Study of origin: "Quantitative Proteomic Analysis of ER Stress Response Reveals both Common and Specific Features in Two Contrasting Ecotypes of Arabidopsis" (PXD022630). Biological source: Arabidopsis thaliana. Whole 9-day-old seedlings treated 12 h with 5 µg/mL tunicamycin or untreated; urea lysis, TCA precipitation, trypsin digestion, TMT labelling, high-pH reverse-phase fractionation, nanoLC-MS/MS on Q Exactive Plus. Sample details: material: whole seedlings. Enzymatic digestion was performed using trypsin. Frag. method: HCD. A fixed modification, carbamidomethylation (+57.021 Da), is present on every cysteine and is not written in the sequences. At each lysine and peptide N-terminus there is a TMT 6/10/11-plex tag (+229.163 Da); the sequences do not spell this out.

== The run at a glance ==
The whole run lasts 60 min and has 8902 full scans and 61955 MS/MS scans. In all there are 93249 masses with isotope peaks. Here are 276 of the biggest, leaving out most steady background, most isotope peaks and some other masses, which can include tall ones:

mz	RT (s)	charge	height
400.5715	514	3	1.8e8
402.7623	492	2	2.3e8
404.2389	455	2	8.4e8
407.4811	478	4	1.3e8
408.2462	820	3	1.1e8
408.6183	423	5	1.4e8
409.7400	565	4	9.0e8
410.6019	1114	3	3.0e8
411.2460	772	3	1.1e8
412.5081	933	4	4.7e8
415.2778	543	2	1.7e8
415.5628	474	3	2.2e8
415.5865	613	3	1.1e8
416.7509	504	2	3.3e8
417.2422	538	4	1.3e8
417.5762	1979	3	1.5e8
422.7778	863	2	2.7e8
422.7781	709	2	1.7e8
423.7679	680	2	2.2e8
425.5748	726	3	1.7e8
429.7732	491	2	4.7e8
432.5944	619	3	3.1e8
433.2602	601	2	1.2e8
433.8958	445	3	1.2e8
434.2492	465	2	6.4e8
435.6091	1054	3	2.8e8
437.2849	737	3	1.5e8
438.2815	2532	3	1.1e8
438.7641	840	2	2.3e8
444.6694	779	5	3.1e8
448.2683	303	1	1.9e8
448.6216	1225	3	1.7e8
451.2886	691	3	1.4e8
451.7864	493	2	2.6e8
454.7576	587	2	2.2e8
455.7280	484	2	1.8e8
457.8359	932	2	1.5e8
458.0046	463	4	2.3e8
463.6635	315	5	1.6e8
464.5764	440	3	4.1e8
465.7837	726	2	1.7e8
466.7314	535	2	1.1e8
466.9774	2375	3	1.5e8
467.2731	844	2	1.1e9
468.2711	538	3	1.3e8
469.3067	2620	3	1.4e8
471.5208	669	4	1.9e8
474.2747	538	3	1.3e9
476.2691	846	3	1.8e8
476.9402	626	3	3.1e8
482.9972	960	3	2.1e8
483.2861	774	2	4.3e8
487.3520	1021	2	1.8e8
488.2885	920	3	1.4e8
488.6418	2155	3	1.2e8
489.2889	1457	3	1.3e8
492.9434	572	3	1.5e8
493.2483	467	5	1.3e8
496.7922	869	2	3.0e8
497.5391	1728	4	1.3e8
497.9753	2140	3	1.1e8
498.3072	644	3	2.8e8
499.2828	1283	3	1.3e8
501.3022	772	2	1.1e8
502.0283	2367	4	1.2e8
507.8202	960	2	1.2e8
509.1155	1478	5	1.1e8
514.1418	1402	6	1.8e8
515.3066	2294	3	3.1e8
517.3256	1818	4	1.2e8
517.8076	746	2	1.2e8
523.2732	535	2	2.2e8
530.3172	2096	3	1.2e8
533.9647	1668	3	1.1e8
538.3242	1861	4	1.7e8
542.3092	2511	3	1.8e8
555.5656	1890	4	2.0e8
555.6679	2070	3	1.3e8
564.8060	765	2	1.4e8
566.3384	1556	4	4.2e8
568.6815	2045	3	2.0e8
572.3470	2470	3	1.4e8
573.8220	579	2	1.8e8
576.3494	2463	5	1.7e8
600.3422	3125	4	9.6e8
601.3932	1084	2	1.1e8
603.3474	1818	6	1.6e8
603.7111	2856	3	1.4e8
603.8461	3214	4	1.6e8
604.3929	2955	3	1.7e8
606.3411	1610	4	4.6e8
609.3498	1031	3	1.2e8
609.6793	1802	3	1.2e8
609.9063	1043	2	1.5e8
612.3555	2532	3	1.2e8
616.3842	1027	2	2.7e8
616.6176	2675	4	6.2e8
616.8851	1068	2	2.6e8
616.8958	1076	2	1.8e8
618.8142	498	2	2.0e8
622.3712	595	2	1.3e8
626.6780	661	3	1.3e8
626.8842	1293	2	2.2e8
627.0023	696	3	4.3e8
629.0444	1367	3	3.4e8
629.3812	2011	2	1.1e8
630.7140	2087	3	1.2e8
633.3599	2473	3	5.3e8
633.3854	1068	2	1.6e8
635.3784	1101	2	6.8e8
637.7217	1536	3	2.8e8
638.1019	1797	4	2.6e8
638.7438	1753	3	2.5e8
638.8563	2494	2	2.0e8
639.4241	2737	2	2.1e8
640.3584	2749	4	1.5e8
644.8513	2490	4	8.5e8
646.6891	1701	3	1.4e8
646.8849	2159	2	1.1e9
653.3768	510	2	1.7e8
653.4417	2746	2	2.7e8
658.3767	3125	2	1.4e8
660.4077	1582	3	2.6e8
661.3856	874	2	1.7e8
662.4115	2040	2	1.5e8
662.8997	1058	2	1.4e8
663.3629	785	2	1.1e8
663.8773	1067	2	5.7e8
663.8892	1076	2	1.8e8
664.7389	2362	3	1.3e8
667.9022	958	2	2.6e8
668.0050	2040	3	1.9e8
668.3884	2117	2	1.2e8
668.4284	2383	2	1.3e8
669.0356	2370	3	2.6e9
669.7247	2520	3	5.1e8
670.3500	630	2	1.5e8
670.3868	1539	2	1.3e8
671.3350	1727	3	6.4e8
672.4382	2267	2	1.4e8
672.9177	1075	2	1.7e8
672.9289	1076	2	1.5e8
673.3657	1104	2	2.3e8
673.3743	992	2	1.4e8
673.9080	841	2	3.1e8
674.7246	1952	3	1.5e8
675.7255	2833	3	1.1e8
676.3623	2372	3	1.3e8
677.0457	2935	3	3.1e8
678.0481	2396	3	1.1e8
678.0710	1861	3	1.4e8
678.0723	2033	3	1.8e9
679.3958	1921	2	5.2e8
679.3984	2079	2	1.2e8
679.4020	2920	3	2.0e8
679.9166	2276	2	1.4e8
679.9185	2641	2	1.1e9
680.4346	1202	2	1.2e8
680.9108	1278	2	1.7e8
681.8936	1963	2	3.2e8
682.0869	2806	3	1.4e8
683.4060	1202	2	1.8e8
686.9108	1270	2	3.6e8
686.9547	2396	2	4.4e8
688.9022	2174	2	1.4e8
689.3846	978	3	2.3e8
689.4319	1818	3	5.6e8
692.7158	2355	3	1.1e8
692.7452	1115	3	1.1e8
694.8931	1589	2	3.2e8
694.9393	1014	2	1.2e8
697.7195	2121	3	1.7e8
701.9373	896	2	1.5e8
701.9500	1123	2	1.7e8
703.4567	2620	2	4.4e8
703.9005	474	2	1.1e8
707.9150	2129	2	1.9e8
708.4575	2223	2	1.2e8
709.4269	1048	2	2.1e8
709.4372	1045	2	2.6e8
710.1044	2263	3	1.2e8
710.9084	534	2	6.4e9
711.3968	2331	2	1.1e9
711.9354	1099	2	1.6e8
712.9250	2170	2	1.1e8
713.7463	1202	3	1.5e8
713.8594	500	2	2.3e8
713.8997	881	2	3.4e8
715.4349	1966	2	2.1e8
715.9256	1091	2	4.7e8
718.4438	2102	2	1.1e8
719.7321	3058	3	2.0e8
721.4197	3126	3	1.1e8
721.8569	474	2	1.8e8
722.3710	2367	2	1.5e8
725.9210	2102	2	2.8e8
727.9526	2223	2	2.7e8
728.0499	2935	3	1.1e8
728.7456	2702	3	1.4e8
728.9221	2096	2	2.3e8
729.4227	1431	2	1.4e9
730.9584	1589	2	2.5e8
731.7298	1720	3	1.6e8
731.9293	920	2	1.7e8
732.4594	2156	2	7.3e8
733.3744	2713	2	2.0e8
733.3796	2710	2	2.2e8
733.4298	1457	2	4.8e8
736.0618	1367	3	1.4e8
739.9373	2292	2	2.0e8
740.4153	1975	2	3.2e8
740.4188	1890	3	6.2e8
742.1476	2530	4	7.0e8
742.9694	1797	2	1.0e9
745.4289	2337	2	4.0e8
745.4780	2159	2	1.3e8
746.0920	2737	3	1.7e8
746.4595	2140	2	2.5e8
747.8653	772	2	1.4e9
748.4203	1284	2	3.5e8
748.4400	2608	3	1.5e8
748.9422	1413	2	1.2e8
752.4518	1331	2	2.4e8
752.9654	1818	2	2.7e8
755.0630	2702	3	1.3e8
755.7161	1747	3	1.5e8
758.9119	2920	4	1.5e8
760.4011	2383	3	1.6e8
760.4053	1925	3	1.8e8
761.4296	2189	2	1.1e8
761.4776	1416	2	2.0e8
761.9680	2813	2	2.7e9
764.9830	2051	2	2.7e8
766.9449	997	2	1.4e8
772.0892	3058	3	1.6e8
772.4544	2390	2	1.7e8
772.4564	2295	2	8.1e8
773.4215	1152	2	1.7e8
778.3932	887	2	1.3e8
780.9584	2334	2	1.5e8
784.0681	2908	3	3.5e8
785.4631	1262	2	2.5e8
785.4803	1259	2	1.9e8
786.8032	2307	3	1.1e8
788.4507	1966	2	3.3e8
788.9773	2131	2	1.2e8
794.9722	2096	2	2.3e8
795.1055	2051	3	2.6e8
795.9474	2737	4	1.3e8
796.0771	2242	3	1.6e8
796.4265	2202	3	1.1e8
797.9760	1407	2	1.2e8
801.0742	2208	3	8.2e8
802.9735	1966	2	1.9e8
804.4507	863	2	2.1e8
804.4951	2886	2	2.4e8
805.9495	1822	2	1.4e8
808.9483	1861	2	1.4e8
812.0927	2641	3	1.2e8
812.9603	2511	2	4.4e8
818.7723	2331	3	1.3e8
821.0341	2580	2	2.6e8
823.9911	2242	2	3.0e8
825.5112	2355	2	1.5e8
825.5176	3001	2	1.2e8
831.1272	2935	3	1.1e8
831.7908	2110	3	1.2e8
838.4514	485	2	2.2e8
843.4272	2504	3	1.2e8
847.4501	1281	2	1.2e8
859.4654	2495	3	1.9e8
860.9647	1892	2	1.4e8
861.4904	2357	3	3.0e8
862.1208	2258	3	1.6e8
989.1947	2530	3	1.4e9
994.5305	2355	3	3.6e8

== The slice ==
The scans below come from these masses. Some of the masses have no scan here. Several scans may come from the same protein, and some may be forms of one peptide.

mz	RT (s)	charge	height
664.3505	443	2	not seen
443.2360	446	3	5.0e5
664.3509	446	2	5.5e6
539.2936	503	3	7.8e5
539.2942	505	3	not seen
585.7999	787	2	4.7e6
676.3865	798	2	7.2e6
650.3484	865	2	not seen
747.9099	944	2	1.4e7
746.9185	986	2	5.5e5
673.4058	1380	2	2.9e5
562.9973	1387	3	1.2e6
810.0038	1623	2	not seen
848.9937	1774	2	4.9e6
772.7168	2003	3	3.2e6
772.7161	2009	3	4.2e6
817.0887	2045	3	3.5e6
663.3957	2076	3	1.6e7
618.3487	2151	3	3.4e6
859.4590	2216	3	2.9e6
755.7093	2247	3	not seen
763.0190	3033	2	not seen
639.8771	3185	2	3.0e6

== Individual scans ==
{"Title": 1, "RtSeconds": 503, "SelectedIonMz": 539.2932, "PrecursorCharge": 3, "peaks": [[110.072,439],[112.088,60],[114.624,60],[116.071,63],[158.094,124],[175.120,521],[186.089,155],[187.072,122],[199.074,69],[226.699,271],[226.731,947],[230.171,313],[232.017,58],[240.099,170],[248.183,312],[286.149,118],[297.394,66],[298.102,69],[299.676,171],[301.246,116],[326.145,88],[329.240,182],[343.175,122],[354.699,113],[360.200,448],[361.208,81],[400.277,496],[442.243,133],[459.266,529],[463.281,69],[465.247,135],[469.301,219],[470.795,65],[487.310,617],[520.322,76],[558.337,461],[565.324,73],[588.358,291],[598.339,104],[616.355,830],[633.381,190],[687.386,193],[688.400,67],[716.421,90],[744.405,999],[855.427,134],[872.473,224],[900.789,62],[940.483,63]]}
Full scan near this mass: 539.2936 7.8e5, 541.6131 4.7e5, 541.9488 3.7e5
Putative peptide: VASEQQGEVVGQR, probability 0.90
Peaks accounted for: {"immonium R-NH3": 112.088, "y1-NH3": 158.094, "y1": 175.120, "int. QG": 186.089, "int. GE": 187.072, "intact tag": 230.171, "y2-NH3": 286.149, "a1": 301.246, "b1": 329.240, "y3-NH3": 343.175, "y3": 360.200, "y3 M+1": 361.208, "b2": 400.277, "y4-NH3": 442.243, "y4": 459.266, "b3-H2O": 469.301, "b3": 487.310, "y5": 558.337, "a4": 588.358, "b4-H2O": 598.339, "b4": 616.355, "y6": 687.386, "y6 M+1": 688.400, "a5": 716.421, "b5": 744.405, "b6": 872.473}

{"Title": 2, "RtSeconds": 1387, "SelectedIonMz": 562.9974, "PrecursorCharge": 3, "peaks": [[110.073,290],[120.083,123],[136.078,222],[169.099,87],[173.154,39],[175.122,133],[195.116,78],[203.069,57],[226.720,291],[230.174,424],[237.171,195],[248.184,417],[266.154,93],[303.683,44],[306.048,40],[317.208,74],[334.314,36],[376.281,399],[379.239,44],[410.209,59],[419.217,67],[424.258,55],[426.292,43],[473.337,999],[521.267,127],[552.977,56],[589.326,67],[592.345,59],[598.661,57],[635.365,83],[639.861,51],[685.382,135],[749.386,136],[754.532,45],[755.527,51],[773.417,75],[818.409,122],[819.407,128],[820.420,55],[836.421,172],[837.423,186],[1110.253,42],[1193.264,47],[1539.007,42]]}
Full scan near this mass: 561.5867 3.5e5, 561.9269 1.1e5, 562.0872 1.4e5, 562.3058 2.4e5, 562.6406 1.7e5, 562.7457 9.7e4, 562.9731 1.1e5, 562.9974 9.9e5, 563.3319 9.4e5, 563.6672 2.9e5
Putative peptide: SM(ox)GLDSPPAIPK, probability 0.99
Peaks accounted for: {"intact tag": 230.174, "y2++": 237.171, "int. PPA": 266.154, "b1": 317.208, "y1": 376.281, "int. PPAI": 379.239, "y6++": 426.292, "y2": 473.337, "b3": 521.267, "b5-CH4SO": 685.382, "b5": 749.386, "y5": 754.532, "b6-H2O": 818.409, "b6-H2O M+1": 819.407, "b6-H2O M+2": 820.420, "b6": 836.421}

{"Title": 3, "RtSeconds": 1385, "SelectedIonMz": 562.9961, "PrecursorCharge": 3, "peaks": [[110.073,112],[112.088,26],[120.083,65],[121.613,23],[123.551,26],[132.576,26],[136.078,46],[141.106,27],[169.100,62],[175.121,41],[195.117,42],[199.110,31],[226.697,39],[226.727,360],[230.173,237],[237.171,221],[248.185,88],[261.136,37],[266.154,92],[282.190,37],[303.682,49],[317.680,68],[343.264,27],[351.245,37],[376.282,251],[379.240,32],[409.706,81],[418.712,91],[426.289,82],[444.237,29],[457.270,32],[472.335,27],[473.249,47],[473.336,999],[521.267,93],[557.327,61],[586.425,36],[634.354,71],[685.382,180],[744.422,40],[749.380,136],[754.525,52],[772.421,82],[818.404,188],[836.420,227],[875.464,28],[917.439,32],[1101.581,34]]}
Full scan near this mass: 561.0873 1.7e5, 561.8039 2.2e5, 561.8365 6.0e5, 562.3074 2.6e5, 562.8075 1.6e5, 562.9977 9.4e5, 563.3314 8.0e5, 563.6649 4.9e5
The same precursor as scan 2 and at about the same time. The peaks in common include scan 2's b3, b5, b6, y1, y2, y2++, y5 and y6++.
Putative peptide: SM(ox)GLDSPPAIPK, probability 0.99
Peaks accounted for: {"int. PA-CO": 141.106, "int. PA": 169.100, "int. PP": 195.117, "intact tag": 230.173, "y2++": 237.171, "int. PPA": 266.154, "int. PAI": 282.190, "y1": 376.282, "int. PPAI": 379.240, "y6++": 426.289, "b3-CH4SO": 457.270, "y2": 473.336, "b3": 521.267, "prec-NH3+++": 557.327, "y3": 586.425, "b4": 634.354, "b5-CH4SO": 685.382, "b5": 749.380, "y5": 754.525, "b6-CH4SO": 772.421, "b6-H2O": 818.404, "b6": 836.420}

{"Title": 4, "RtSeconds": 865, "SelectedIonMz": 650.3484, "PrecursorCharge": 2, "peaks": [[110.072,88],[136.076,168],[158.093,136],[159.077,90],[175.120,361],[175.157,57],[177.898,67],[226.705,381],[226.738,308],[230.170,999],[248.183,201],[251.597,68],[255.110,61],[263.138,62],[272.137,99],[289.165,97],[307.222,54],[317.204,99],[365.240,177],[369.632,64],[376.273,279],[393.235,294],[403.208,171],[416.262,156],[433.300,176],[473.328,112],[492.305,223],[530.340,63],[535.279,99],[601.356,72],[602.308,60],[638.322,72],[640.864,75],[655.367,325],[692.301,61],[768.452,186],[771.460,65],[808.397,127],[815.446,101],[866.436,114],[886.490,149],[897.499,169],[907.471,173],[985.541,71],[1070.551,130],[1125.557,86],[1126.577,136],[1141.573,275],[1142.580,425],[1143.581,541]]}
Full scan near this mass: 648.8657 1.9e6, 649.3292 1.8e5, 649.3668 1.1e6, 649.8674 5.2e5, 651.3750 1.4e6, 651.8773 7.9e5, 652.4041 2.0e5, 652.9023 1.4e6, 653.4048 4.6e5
Putative peptide: YVYIENNR, probability 0.90
Peaks accounted for: {"immonium Y": 136.076, "y1-NH3": 158.093, "y1": 175.120, "intact tag": 230.170, "y2-NH3": 272.137, "y2": 289.165, "a1": 365.240, "b1": 393.235, "y3": 403.208, "b2": 492.305, "b3": 655.367, "b4": 768.452, "y6": 808.397, "b5": 897.499, "y7": 907.471}

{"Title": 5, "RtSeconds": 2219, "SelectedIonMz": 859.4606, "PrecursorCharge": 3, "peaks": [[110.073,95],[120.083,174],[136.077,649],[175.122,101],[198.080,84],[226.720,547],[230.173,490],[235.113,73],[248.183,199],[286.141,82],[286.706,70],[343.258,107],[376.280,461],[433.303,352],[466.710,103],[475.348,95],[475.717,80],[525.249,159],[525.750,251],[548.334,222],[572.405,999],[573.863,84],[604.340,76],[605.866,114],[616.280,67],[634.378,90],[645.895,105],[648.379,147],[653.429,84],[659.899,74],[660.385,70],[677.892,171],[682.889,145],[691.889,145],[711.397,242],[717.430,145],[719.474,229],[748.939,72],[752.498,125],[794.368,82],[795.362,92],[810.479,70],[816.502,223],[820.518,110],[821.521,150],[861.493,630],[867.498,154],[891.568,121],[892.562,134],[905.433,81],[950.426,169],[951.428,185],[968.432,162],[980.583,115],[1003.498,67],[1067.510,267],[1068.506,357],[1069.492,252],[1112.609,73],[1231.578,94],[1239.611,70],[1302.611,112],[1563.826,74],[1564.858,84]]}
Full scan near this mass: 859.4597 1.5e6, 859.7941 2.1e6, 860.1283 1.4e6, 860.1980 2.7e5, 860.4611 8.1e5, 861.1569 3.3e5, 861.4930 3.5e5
Putative peptide: M(ox)QSSDSSVYAIGDVATFPVK, probability 0.90
Peaks accounted for: {"immonium F": 120.083, "immonium Y": 136.077, "intact tag": 230.173, "int. IGD": 286.141, "y3++": 286.706, "y1": 376.280, "y2": 475.348, "y3": 572.405, "y4": 719.474, "b5": 794.368, "y5": 820.518, "y6": 891.568, "y6 M+1": 892.562, "b7-H2O": 950.426, "b7-H2O M+1": 951.428, "b7": 968.432, "b8-CH4SO": 1003.498, "b8": 1067.510}

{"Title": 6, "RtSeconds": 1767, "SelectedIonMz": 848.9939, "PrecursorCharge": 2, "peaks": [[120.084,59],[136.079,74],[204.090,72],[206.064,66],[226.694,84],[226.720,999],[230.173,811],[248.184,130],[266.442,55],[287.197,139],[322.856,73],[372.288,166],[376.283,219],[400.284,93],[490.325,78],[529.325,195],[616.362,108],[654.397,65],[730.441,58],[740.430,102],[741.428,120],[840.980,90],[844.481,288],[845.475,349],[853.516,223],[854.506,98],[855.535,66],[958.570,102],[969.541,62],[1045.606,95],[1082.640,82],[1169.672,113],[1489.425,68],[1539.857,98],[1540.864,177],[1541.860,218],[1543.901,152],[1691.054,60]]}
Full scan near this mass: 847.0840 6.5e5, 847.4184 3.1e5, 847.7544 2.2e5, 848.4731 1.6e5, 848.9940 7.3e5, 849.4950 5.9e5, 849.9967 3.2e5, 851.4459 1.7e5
Putative peptide: GIESLDLSYNK, probability 0.99
Peaks accounted for: {"immonium Y": 136.079, "intact tag": 230.173, "b1": 287.197, "a2": 372.288, "y1": 376.283, "b2": 400.284, "y2": 490.325, "b3": 529.325, "b4": 616.362, "y4": 740.430, "b6": 844.481, "y5": 853.516, "y5 M+1": 854.506}

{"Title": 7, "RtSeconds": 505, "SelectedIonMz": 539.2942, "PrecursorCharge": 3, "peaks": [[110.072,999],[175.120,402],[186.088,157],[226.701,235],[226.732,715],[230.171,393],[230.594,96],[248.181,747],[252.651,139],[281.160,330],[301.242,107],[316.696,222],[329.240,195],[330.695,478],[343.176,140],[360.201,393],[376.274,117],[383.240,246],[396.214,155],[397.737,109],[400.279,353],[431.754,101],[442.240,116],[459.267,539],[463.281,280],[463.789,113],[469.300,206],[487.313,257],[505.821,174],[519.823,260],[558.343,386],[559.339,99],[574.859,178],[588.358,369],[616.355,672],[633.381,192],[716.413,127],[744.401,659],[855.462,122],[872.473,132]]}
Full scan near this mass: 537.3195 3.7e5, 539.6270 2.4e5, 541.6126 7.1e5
The same precursor as scan 1 and at about the same time. Recurring here: that scan's b2, b3, b4, b6, y1, y3, y4 and y5.
Putative peptide: VASEQQGEVVGQR, probability 0.99
Peaks accounted for: {"y1": 175.120, "intact tag": 230.171, "a1": 301.242, "b1": 329.240, "y3-NH3": 343.176, "y3": 360.201, "b2": 400.279, "y4-NH3": 442.240, "y4": 459.267, "b3-H2O": 469.300, "b3": 487.313, "y5": 558.343, "y5 M+1": 559.339, "a4": 588.358, "b4": 616.355, "b6": 872.473}

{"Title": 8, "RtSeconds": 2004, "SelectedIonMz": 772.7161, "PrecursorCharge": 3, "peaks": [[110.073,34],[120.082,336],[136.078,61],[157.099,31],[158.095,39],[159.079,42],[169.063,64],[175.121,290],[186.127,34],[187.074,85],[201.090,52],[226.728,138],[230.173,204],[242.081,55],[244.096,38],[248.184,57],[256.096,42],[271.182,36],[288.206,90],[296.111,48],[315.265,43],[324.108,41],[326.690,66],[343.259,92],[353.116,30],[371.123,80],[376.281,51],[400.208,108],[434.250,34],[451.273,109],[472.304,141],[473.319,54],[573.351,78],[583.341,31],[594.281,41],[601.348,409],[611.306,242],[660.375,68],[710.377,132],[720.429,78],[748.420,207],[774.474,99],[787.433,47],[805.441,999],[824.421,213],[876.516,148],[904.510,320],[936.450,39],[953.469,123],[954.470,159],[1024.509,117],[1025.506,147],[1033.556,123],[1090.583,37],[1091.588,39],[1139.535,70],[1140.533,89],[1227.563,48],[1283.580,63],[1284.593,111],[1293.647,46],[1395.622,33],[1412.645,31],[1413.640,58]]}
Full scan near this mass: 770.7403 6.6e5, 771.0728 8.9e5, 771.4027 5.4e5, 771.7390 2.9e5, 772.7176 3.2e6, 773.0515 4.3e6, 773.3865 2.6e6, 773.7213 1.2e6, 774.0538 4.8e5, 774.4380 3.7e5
Putative peptide: LEEFGVEGSDAENVCYLR, probability 0.99
Peaks accounted for: {"immonium F": 120.082, "immonium Y": 136.078, "int. GV": 157.099, "y1-NH3": 158.095, "int. EG-CO": 159.079, "int. EG-H2O": 169.063, "y1": 175.121, "int. EG": 187.074, "int. AE": 201.090, "intact tag": 230.173, "int. EN": 244.096, "y2-NH3": 271.182, "y2": 288.206, "int. CY-CO": 296.111, "a1": 315.265, "int. CY": 324.108, "b1": 343.259, "y3-NH3": 434.250, "y3": 451.273, "b2": 472.304, "a3": 573.351, "b3-H2O": 583.341, "y4-NH3": 594.281, "b3": 601.348, "y4": 611.306, "y5": 710.377, "a4": 720.429, "b4": 748.420, "b5-H2O": 787.433, "b5": 805.441, "y6": 824.421, "a6": 876.516, "b6": 904.510, "y7": 953.469, "y8": 1024.509, "y8 M+1": 1025.506, "b7": 1033.556, "b8": 1090.583, "b8 M+1": 1091.588, "y9": 1139.535, "y9 M+1": 1140.533, "y11": 1283.580, "y12": 1412.645}

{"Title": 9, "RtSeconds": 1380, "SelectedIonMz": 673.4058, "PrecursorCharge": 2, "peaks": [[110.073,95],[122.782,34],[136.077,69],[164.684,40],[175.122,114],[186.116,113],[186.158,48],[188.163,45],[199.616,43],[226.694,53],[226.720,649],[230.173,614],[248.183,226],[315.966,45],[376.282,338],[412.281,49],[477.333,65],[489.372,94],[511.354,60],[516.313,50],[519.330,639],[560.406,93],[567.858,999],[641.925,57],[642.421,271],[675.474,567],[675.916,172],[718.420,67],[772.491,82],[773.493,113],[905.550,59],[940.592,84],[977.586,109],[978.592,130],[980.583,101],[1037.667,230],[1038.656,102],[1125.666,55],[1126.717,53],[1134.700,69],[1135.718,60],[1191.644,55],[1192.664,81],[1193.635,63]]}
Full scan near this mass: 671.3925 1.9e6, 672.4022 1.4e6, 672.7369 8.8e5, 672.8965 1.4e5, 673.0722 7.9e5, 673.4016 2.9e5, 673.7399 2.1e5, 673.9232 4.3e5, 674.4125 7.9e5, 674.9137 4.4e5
Putative peptide: unidentified

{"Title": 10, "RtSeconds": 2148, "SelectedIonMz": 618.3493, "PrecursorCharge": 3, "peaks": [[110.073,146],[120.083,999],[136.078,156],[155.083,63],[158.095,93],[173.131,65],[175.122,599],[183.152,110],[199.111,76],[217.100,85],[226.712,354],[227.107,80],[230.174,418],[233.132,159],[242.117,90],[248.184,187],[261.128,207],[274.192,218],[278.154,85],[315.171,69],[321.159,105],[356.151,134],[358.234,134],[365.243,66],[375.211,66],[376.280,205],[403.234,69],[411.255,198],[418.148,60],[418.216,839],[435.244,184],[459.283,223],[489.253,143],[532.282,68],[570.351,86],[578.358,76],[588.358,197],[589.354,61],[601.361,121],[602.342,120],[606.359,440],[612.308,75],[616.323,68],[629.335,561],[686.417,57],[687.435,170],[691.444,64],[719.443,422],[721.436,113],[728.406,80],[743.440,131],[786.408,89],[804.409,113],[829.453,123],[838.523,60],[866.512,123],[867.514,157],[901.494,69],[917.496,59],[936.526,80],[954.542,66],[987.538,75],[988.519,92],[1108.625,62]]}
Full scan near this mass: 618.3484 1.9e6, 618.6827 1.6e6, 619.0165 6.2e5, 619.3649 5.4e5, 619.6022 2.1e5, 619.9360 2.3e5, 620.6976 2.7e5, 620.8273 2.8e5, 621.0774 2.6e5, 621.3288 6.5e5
Putative peptide: QTFLFSATVPEEVR, probability 0.99
Peaks accounted for: {"immonium F": 120.083, "y1-NH3": 158.095, "y1": 175.122, "int. PE-CO": 199.111, "int. PE": 227.107, "intact tag": 230.174, "y2": 274.192, "y5++": 315.171, "int. PEE": 356.151, "b1": 358.234, "y3": 403.234, "b2": 459.283, "y4": 532.282, "a3": 578.358, "b3": 606.359, "y5-NH3": 612.308, "y5": 629.335, "a4": 691.444, "b4": 719.443, "y6": 728.406, "y7": 829.453, "a5": 838.523, "b5": 866.512, "b6-NH3": 936.526, "y9": 987.538}

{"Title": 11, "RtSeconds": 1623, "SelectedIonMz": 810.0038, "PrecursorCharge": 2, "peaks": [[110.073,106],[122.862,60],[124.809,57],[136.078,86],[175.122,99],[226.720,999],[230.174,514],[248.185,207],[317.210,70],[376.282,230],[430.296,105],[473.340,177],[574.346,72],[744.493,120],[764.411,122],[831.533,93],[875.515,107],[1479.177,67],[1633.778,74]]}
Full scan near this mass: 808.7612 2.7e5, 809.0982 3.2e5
Putative peptide: SLSGTLSPSLAK, probability 0.98
Peaks accounted for: {"intact tag": 230.174, "b1": 317.210, "y1": 376.282, "b2": 430.296, "b4": 574.346, "y5": 744.493, "y6": 831.533, "b7": 875.515}

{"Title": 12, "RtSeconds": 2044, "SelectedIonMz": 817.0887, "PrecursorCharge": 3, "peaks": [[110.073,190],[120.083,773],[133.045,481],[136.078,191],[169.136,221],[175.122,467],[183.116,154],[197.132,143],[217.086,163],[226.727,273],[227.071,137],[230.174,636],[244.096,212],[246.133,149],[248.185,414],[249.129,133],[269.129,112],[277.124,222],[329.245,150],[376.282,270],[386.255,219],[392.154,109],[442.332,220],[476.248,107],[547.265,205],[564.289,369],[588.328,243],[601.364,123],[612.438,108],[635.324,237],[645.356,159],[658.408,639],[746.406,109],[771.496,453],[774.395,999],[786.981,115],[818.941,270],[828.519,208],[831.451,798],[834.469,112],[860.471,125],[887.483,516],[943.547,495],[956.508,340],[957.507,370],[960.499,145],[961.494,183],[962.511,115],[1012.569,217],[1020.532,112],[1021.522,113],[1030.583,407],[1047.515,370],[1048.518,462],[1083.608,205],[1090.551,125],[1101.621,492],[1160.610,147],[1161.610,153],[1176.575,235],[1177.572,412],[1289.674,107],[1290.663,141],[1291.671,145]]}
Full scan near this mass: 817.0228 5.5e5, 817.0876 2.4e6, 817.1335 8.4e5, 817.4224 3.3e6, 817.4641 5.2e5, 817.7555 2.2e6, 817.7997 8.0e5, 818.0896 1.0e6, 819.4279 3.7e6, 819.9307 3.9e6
Putative peptide: GVSDGELCIISEEPVAPYER, probability 0.99
Peaks accounted for: {"immonium C(cam)": 133.045, "immonium Y": 136.078, "y1": 175.122, "intact tag": 230.174, "y4-NH3": 547.265, "y4": 564.289, "b4": 588.328, "y5": 635.324, "b5": 645.356, "a6": 746.406, "b6": 774.395, "y7": 831.451, "b7": 887.483, "y8": 960.499, "b8": 1047.515, "b8 M+1": 1048.518, "b9": 1160.610, "b9 M+1": 1161.610, "y10": 1176.575, "y11": 1289.674, "y11 M+1": 1290.663, "y11 M+2": 1291.671}

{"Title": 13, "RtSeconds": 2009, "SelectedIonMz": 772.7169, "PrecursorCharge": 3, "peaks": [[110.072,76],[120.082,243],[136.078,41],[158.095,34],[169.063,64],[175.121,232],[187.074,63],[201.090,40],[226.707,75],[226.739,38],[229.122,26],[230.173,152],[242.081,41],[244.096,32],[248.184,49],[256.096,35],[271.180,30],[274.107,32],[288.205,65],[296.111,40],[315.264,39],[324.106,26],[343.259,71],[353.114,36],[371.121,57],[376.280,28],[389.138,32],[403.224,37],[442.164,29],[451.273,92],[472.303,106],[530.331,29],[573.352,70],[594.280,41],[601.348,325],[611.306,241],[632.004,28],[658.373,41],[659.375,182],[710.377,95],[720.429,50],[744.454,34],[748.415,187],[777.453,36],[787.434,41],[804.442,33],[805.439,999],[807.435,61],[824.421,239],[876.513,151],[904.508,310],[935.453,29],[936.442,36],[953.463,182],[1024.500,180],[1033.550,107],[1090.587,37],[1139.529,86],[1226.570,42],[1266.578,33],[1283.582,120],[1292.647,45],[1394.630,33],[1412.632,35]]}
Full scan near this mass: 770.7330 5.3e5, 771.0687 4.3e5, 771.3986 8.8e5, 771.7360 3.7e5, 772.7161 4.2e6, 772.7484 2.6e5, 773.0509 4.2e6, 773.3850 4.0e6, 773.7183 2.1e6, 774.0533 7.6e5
Same precursor as scan 8 and at about the same time. Recurring here: that scan's y4, y5, y6, y7, y8, y9, y11 and y12.
Putative peptide: LEEFGVEGSDAENVCYLR, probability 0.99
Peaks accounted for: {"immonium F": 120.082, "immonium Y": 136.078, "y1-NH3": 158.095, "int. EG-H2O": 169.063, "y1": 175.121, "int. EG": 187.074, "int. AE": 201.090, "int. VE": 229.122, "intact tag": 230.173, "int. EN": 244.096, "int. EGS-H2O": 256.096, "y2-NH3": 271.180, "int. EGS": 274.107, "y2": 288.205, "int. CY-CO": 296.111, "a1": 315.264, "int. CY": 324.106, "b1": 343.259, "int. EGSD": 389.138, "y3": 451.273, "b2": 472.303, "a3": 573.352, "y4-NH3": 594.280, "b3": 601.348, "y4": 611.306, "y5": 710.377, "a4": 720.429, "b4": 748.415, "a5": 777.453, "b5-H2O": 787.434, "b5": 805.439, "y6": 824.421, "a6": 876.513, "b6": 904.508, "y7-H2O": 935.453, "y7-NH3": 936.442, "y7": 953.463, "y8": 1024.500, "b7": 1033.550, "b8": 1090.587, "y9": 1139.529, "y10": 1226.570, "y11": 1283.582, "b10": 1292.647, "y12-H2O": 1394.630, "y12": 1412.632}

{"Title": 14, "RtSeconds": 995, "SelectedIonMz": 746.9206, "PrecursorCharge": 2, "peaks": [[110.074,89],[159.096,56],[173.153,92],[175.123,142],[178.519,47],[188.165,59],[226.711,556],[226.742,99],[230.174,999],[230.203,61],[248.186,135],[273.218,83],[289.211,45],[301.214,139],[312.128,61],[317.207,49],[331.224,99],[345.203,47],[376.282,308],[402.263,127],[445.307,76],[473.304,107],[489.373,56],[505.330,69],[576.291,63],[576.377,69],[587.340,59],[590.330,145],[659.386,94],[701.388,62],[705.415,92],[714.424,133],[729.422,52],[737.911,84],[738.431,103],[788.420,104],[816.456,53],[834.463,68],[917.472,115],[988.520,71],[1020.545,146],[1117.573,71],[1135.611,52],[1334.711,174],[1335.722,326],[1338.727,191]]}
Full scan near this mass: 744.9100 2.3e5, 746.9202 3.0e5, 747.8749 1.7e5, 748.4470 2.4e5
Putative peptide: ATAWEEAEK, probability 0.99
Peaks accounted for: {"immonium W": 159.096, "intact tag": 230.174, "a1": 273.218, "b1": 301.214, "y1": 376.282, "b2": 402.263, "a3": 445.307, "b3": 473.304, "y2": 505.330, "y3": 576.377, "b4": 659.386, "y4": 705.415, "prec-H2O++": 737.911, "b5": 788.420, "y5-H2O": 816.456, "y5": 834.463, "b6": 917.472, "b7": 988.520, "y6": 1020.545, "b8": 1117.573}

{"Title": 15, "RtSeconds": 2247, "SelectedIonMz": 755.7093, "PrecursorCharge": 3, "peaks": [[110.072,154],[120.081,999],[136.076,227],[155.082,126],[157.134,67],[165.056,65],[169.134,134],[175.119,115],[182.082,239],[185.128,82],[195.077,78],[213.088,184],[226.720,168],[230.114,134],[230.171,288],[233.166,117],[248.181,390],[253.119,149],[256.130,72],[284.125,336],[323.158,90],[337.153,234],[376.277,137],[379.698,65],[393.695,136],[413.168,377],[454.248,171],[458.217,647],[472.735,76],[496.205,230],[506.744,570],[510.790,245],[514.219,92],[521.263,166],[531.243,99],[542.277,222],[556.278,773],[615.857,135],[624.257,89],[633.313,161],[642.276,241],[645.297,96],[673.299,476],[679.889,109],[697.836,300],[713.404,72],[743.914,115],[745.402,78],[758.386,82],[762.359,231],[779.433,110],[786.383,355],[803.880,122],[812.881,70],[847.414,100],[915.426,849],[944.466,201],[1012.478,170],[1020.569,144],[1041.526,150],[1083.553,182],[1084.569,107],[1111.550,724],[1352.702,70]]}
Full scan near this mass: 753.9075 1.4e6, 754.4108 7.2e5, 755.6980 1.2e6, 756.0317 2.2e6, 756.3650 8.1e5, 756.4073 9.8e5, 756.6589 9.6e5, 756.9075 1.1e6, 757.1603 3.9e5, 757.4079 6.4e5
Putative peptide: unknown

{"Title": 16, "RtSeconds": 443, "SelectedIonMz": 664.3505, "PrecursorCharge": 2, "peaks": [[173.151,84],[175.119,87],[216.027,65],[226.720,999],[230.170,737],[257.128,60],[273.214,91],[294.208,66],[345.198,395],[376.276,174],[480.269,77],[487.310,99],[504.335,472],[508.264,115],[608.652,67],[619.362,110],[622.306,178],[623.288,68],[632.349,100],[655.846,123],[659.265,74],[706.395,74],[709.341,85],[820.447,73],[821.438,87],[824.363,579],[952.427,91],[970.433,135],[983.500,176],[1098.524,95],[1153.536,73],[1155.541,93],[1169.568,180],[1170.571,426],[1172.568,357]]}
Putative peptide: DYNSDQK, probability 0.90
Peaks accounted for: {"intact tag": 230.170, "b1": 345.198, "y1": 376.276, "a2": 480.269, "y2-NH3": 487.310, "y2": 504.335, "b2": 508.264, "y3": 619.362, "b3": 622.306, "y4": 706.395, "b4": 709.341, "b5": 824.363, "b6": 952.427, "y6": 983.500}

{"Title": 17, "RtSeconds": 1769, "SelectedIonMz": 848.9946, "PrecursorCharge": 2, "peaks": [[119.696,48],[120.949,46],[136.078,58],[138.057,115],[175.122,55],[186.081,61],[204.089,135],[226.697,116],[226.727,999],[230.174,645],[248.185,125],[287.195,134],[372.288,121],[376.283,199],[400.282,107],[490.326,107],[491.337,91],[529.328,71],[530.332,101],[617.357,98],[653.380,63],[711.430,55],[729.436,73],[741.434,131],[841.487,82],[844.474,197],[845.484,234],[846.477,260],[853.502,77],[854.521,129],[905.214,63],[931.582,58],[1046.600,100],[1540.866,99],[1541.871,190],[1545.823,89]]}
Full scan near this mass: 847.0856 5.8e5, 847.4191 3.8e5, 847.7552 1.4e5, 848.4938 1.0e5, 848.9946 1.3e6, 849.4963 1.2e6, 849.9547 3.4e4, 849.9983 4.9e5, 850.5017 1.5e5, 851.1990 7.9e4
The same precursor as scan 6 and at about the same time. The peaks in common include scan 6's b1, b2, b3, b6, y1, y2 and y5.
Putative peptide: GIESLDLSYNK, probability 0.99
Peaks accounted for: {"immonium Y": 136.078, "intact tag": 230.174, "b1": 287.195, "a2": 372.288, "y1": 376.283, "b2": 400.282, "y2": 490.326, "b3": 529.328, "y3": 653.380, "b5-H2O": 711.430, "b5": 729.436, "b6": 844.474, "y5": 853.502}

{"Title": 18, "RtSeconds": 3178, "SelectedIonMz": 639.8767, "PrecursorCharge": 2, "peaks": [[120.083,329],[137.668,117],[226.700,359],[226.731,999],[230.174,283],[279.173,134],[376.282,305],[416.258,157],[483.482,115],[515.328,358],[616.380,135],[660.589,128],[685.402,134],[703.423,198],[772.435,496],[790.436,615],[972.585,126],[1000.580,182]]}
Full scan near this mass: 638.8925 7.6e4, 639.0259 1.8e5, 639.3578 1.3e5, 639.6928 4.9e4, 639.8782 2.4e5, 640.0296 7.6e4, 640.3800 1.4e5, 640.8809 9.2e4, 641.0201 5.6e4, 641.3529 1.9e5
Putative peptide: WVTSSPIIF, probability 0.99
Peaks accounted for: {"immonium F": 120.083, "intact tag": 230.174, "y2": 279.173, "b1": 416.258, "b2": 515.328, "b3": 616.380, "b4-H2O": 685.402, "b4": 703.423, "b5-H2O": 772.435, "b5": 790.436, "a7": 972.585, "b7": 1000.580}

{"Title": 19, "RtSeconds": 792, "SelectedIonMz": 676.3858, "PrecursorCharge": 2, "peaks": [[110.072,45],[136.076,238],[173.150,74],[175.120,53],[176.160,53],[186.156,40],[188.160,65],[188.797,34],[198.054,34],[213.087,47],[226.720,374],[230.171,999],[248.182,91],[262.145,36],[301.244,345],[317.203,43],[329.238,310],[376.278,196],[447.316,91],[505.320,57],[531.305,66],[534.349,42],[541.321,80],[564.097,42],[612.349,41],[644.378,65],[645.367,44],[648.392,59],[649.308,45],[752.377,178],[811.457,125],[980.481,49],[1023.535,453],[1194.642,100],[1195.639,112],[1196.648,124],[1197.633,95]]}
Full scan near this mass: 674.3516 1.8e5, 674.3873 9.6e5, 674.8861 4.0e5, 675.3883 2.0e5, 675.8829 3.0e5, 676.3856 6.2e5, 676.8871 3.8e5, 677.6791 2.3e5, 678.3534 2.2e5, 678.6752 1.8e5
Putative peptide: VPDYNSAK, probability 0.90
Peaks accounted for: {"immonium Y": 136.076, "intact tag": 230.171, "a1": 301.244, "b1": 329.238, "y1": 376.278, "y2": 447.316, "y3": 534.349, "b3": 541.321, "y4": 648.392, "y5": 811.457, "y7": 1023.535}

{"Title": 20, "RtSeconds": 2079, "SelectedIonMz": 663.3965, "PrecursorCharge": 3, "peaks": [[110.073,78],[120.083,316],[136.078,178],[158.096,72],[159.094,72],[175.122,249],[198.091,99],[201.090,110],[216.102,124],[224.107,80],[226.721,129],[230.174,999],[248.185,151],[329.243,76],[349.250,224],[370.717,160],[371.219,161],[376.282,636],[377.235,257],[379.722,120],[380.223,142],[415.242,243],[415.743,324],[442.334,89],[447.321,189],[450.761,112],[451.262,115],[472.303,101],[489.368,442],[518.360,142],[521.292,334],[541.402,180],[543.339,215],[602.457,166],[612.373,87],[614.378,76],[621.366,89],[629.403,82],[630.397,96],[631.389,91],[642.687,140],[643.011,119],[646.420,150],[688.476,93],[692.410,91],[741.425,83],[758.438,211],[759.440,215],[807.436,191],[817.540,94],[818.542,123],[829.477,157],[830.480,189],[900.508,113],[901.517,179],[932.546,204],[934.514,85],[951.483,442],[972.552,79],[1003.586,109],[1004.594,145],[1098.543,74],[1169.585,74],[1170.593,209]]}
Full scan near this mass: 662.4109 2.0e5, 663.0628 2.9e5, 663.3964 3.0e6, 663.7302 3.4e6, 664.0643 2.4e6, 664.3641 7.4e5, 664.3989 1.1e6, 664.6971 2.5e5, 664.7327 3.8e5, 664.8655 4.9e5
Putative peptide: ELASQAAAEANTLLK, probability 0.99
Peaks accounted for: {"intact tag": 230.174, "y1": 376.282, "b2": 472.303, "y2": 489.368, "b3": 543.339, "y3": 602.457, "b4-H2O": 612.373, "b5-NH3": 741.425, "b5": 758.438, "y5": 817.540, "b6": 829.477, "b7": 900.508}
Another precursor seems to contribute: VLVFEDAPSGVQAAK, 3+, precursor 663.73. Ions: b2 442.334, y2 447.321, y3 518.360, b3 541.402, y4 646.420, b4 688.476, b6 932.546, b7 1003.586

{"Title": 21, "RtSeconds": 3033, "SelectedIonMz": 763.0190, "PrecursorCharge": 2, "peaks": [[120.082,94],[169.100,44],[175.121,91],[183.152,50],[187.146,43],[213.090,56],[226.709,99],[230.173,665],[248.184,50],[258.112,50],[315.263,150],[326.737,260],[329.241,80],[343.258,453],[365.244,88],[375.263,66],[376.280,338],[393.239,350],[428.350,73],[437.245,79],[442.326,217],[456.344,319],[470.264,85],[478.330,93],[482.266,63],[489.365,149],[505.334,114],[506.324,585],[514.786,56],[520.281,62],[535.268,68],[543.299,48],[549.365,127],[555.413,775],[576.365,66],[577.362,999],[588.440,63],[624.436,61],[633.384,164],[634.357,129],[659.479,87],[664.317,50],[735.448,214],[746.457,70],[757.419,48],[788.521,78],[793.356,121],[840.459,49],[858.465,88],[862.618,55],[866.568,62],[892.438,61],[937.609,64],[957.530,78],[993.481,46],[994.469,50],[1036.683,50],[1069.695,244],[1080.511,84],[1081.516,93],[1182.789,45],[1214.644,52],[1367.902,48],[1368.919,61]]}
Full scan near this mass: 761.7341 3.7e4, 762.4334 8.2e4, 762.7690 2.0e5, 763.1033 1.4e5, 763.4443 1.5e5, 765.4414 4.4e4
Putative peptide: LLPAIEAVIK, probability 0.99
Peaks accounted for: {"intact tag": 230.173, "a1": 315.263, "b1": 343.258, "y1": 376.280, "a2": 428.350, "b2": 456.344, "int. PAIEA": 482.266, "y2": 489.365, "y3": 588.440, "b4": 624.436, "y4": 659.479, "y5": 788.521, "b6": 866.568, "b7": 937.609, "b8": 1036.683, "y8": 1069.695, "y9": 1182.789}

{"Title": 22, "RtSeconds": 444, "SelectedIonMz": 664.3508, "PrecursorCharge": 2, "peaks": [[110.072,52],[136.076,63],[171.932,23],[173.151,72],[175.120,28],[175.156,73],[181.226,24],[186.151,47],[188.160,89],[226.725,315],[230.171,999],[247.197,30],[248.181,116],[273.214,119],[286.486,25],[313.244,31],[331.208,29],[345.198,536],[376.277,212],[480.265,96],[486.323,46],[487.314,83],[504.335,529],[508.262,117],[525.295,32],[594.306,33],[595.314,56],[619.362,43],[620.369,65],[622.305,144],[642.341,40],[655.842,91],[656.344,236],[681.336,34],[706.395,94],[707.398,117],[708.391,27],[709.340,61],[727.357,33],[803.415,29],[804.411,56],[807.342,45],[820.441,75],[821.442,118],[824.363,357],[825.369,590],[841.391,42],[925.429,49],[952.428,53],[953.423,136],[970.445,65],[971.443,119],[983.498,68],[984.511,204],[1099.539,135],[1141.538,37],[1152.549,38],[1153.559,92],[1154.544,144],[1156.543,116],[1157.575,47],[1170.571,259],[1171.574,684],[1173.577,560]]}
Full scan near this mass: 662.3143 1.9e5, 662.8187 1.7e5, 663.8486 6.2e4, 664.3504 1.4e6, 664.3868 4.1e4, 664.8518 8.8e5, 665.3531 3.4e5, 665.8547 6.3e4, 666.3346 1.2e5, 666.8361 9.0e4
Same precursor as scan 16 and at about the same time. Shared peaks include scan 16's b4, b5, b6, y1, y2, y3, y4 and y6.
Putative peptide: DYNSDQK, probability 0.90
Peaks accounted for: {"immonium Y": 136.076, "intact tag": 230.171, "b1": 345.198, "y1": 376.277, "a2": 480.265, "y2-H2O": 486.323, "y2-NH3": 487.314, "y2": 504.335, "b2": 508.262, "a3": 594.306, "y3": 619.362, "b3": 622.305, "prec-NH3++": 655.842, "a4": 681.336, "y4": 706.395, "b4": 709.340, "y5-NH3": 803.415, "b5-NH3": 807.342, "y5": 820.441, "b5": 824.363, "b6": 952.428, "y6": 983.498}

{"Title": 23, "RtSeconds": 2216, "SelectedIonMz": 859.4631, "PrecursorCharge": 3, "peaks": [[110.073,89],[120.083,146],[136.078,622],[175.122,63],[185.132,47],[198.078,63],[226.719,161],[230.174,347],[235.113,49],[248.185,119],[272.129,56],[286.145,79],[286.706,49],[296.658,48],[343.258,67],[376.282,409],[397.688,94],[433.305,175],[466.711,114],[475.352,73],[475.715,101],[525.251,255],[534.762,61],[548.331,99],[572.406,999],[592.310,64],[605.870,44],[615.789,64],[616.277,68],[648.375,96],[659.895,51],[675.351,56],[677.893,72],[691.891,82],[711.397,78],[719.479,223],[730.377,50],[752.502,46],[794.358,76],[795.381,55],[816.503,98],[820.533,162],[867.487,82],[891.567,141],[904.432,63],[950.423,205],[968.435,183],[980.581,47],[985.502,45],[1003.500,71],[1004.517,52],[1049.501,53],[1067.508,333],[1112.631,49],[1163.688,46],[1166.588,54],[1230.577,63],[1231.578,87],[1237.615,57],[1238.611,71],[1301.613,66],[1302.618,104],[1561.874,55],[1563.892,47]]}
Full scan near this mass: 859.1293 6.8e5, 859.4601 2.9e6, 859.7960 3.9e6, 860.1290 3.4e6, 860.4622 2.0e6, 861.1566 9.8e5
Same precursor as scan 5 and at about the same time. The peaks in common include scan 5's b8, y1, y2, y3, y3++, y4, y5 and y6.
Putative peptide: M(ox)QSSDSSVYAIGDVATFPVK, probability 0.99
Peaks accounted for: {"immonium F": 120.083, "immonium Y": 136.078, "int. AI": 185.132, "intact tag": 230.174, "int. YA": 235.113, "int. GDV": 272.129, "int. IGD": 286.145, "y3++": 286.706, "y1": 376.282, "y2": 475.352, "y3": 572.406, "b3": 592.310, "y4": 719.479, "b5-CH4SO": 730.377, "b5": 794.358, "y5": 820.533, "y6": 891.567, "b7-CH4SO": 904.432, "b7-H2O": 950.423, "b7": 968.435, "b8-CH4SO": 1003.500, "b8-CH4SO M+1": 1004.517, "b8-H2O": 1049.501, "b8": 1067.508, "b9-CH4SO": 1166.588, "b9": 1230.577, "b9 M+1": 1231.578, "b10-CH4SO": 1237.615, "b10-CH4SO M+1": 1238.611, "b10": 1301.613, "b10 M+1": 1302.618}

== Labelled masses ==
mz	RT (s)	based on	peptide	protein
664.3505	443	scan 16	DYNSDQK	VDAC2
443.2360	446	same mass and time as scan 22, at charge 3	DYNSDQK	VDAC2
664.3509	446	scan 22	DYNSDQK	VDAC2
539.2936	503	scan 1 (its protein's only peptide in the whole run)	VASEQQGEVVGQR	CRWN1 (rests on one peptide)
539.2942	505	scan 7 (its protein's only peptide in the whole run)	VASEQQGEVVGQR	CRWN1 (rests on one peptide)
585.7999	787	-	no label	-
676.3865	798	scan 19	VPDYNSAK	VDAC2
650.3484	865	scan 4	YVYIENNR	Leucine-rich repeat-containing N-terminal plant-type domain-containing protein (A0A178WKH9)
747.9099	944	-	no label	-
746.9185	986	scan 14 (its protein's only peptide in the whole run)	ATAWEEAEK	hypothetical protein (A0A7G2E6Q3) (rests on one peptide)
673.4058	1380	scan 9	no label	-
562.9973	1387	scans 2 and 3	SM(ox)GLDSPPAIPK	RH26
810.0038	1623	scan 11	SLSGTLSPSLAK	a variant or close relative of Leucine-rich repeat-containing N-terminal plant-type domain-containing protein (A0A178WKH9)
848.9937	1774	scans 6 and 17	GIESLDLSYNK	Leucine-rich repeat-containing N-terminal plant-type domain-containing protein (A0A178WKH9)
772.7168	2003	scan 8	LEEFGVEGSDAENVCYLR	MDAR4
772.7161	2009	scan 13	LEEFGVEGSDAENVCYLR	MDAR4
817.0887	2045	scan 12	GVSDGELCIISEEPVAPYER	MDAR4
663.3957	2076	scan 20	ELASQAAAEANTLLK	RH26
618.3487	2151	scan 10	QTFLFSATVPEEVR	RH26 (or a close relative)
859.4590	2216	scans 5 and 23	M(ox)QSSDSSVYAIGDVATFPVK	MDAR4
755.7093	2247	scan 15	no label	-
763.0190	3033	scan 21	LLPAIEAVIK	RH26
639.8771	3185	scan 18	WVTSSPIIF	Leucine-rich repeat-containing N-terminal plant-type domain-containing protein (A0A178WKH9)

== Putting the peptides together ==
- Scans 2, 3, 10, 20 and 21: 4 peptides of DEAD-box ATP-dependent RNA helicase 26 (RH26, Q9FNM7). These scans cover residues 437-446, 469-483, 570-583 and 822-833 of its 850 residues. 1 of the peptides could also come from a close relative.
- Scans 4, 6, 11, 17 and 18: 4 peptides of Leucine-rich repeat-containing N-terminal plant-type domain-containing protein (AXX17_At1g34270, A0A178WKH9) or of its close relatives.
- Scans 5, 8, 12, 13 and 23: 3 peptides of Monodehydroascorbate reductase 4, peroxisomal (MDAR4, Q9LK94). These scans cover residues 27-46, 128-145 and 284-303 of its 488 residues.
- Scans 16, 19 and 22: 2 peptides of Mitochondrial outer membrane protein porin 2 (VDAC2, Q9FJX3). These scans cover residues 22-28 and 98-105 of its 276 residues.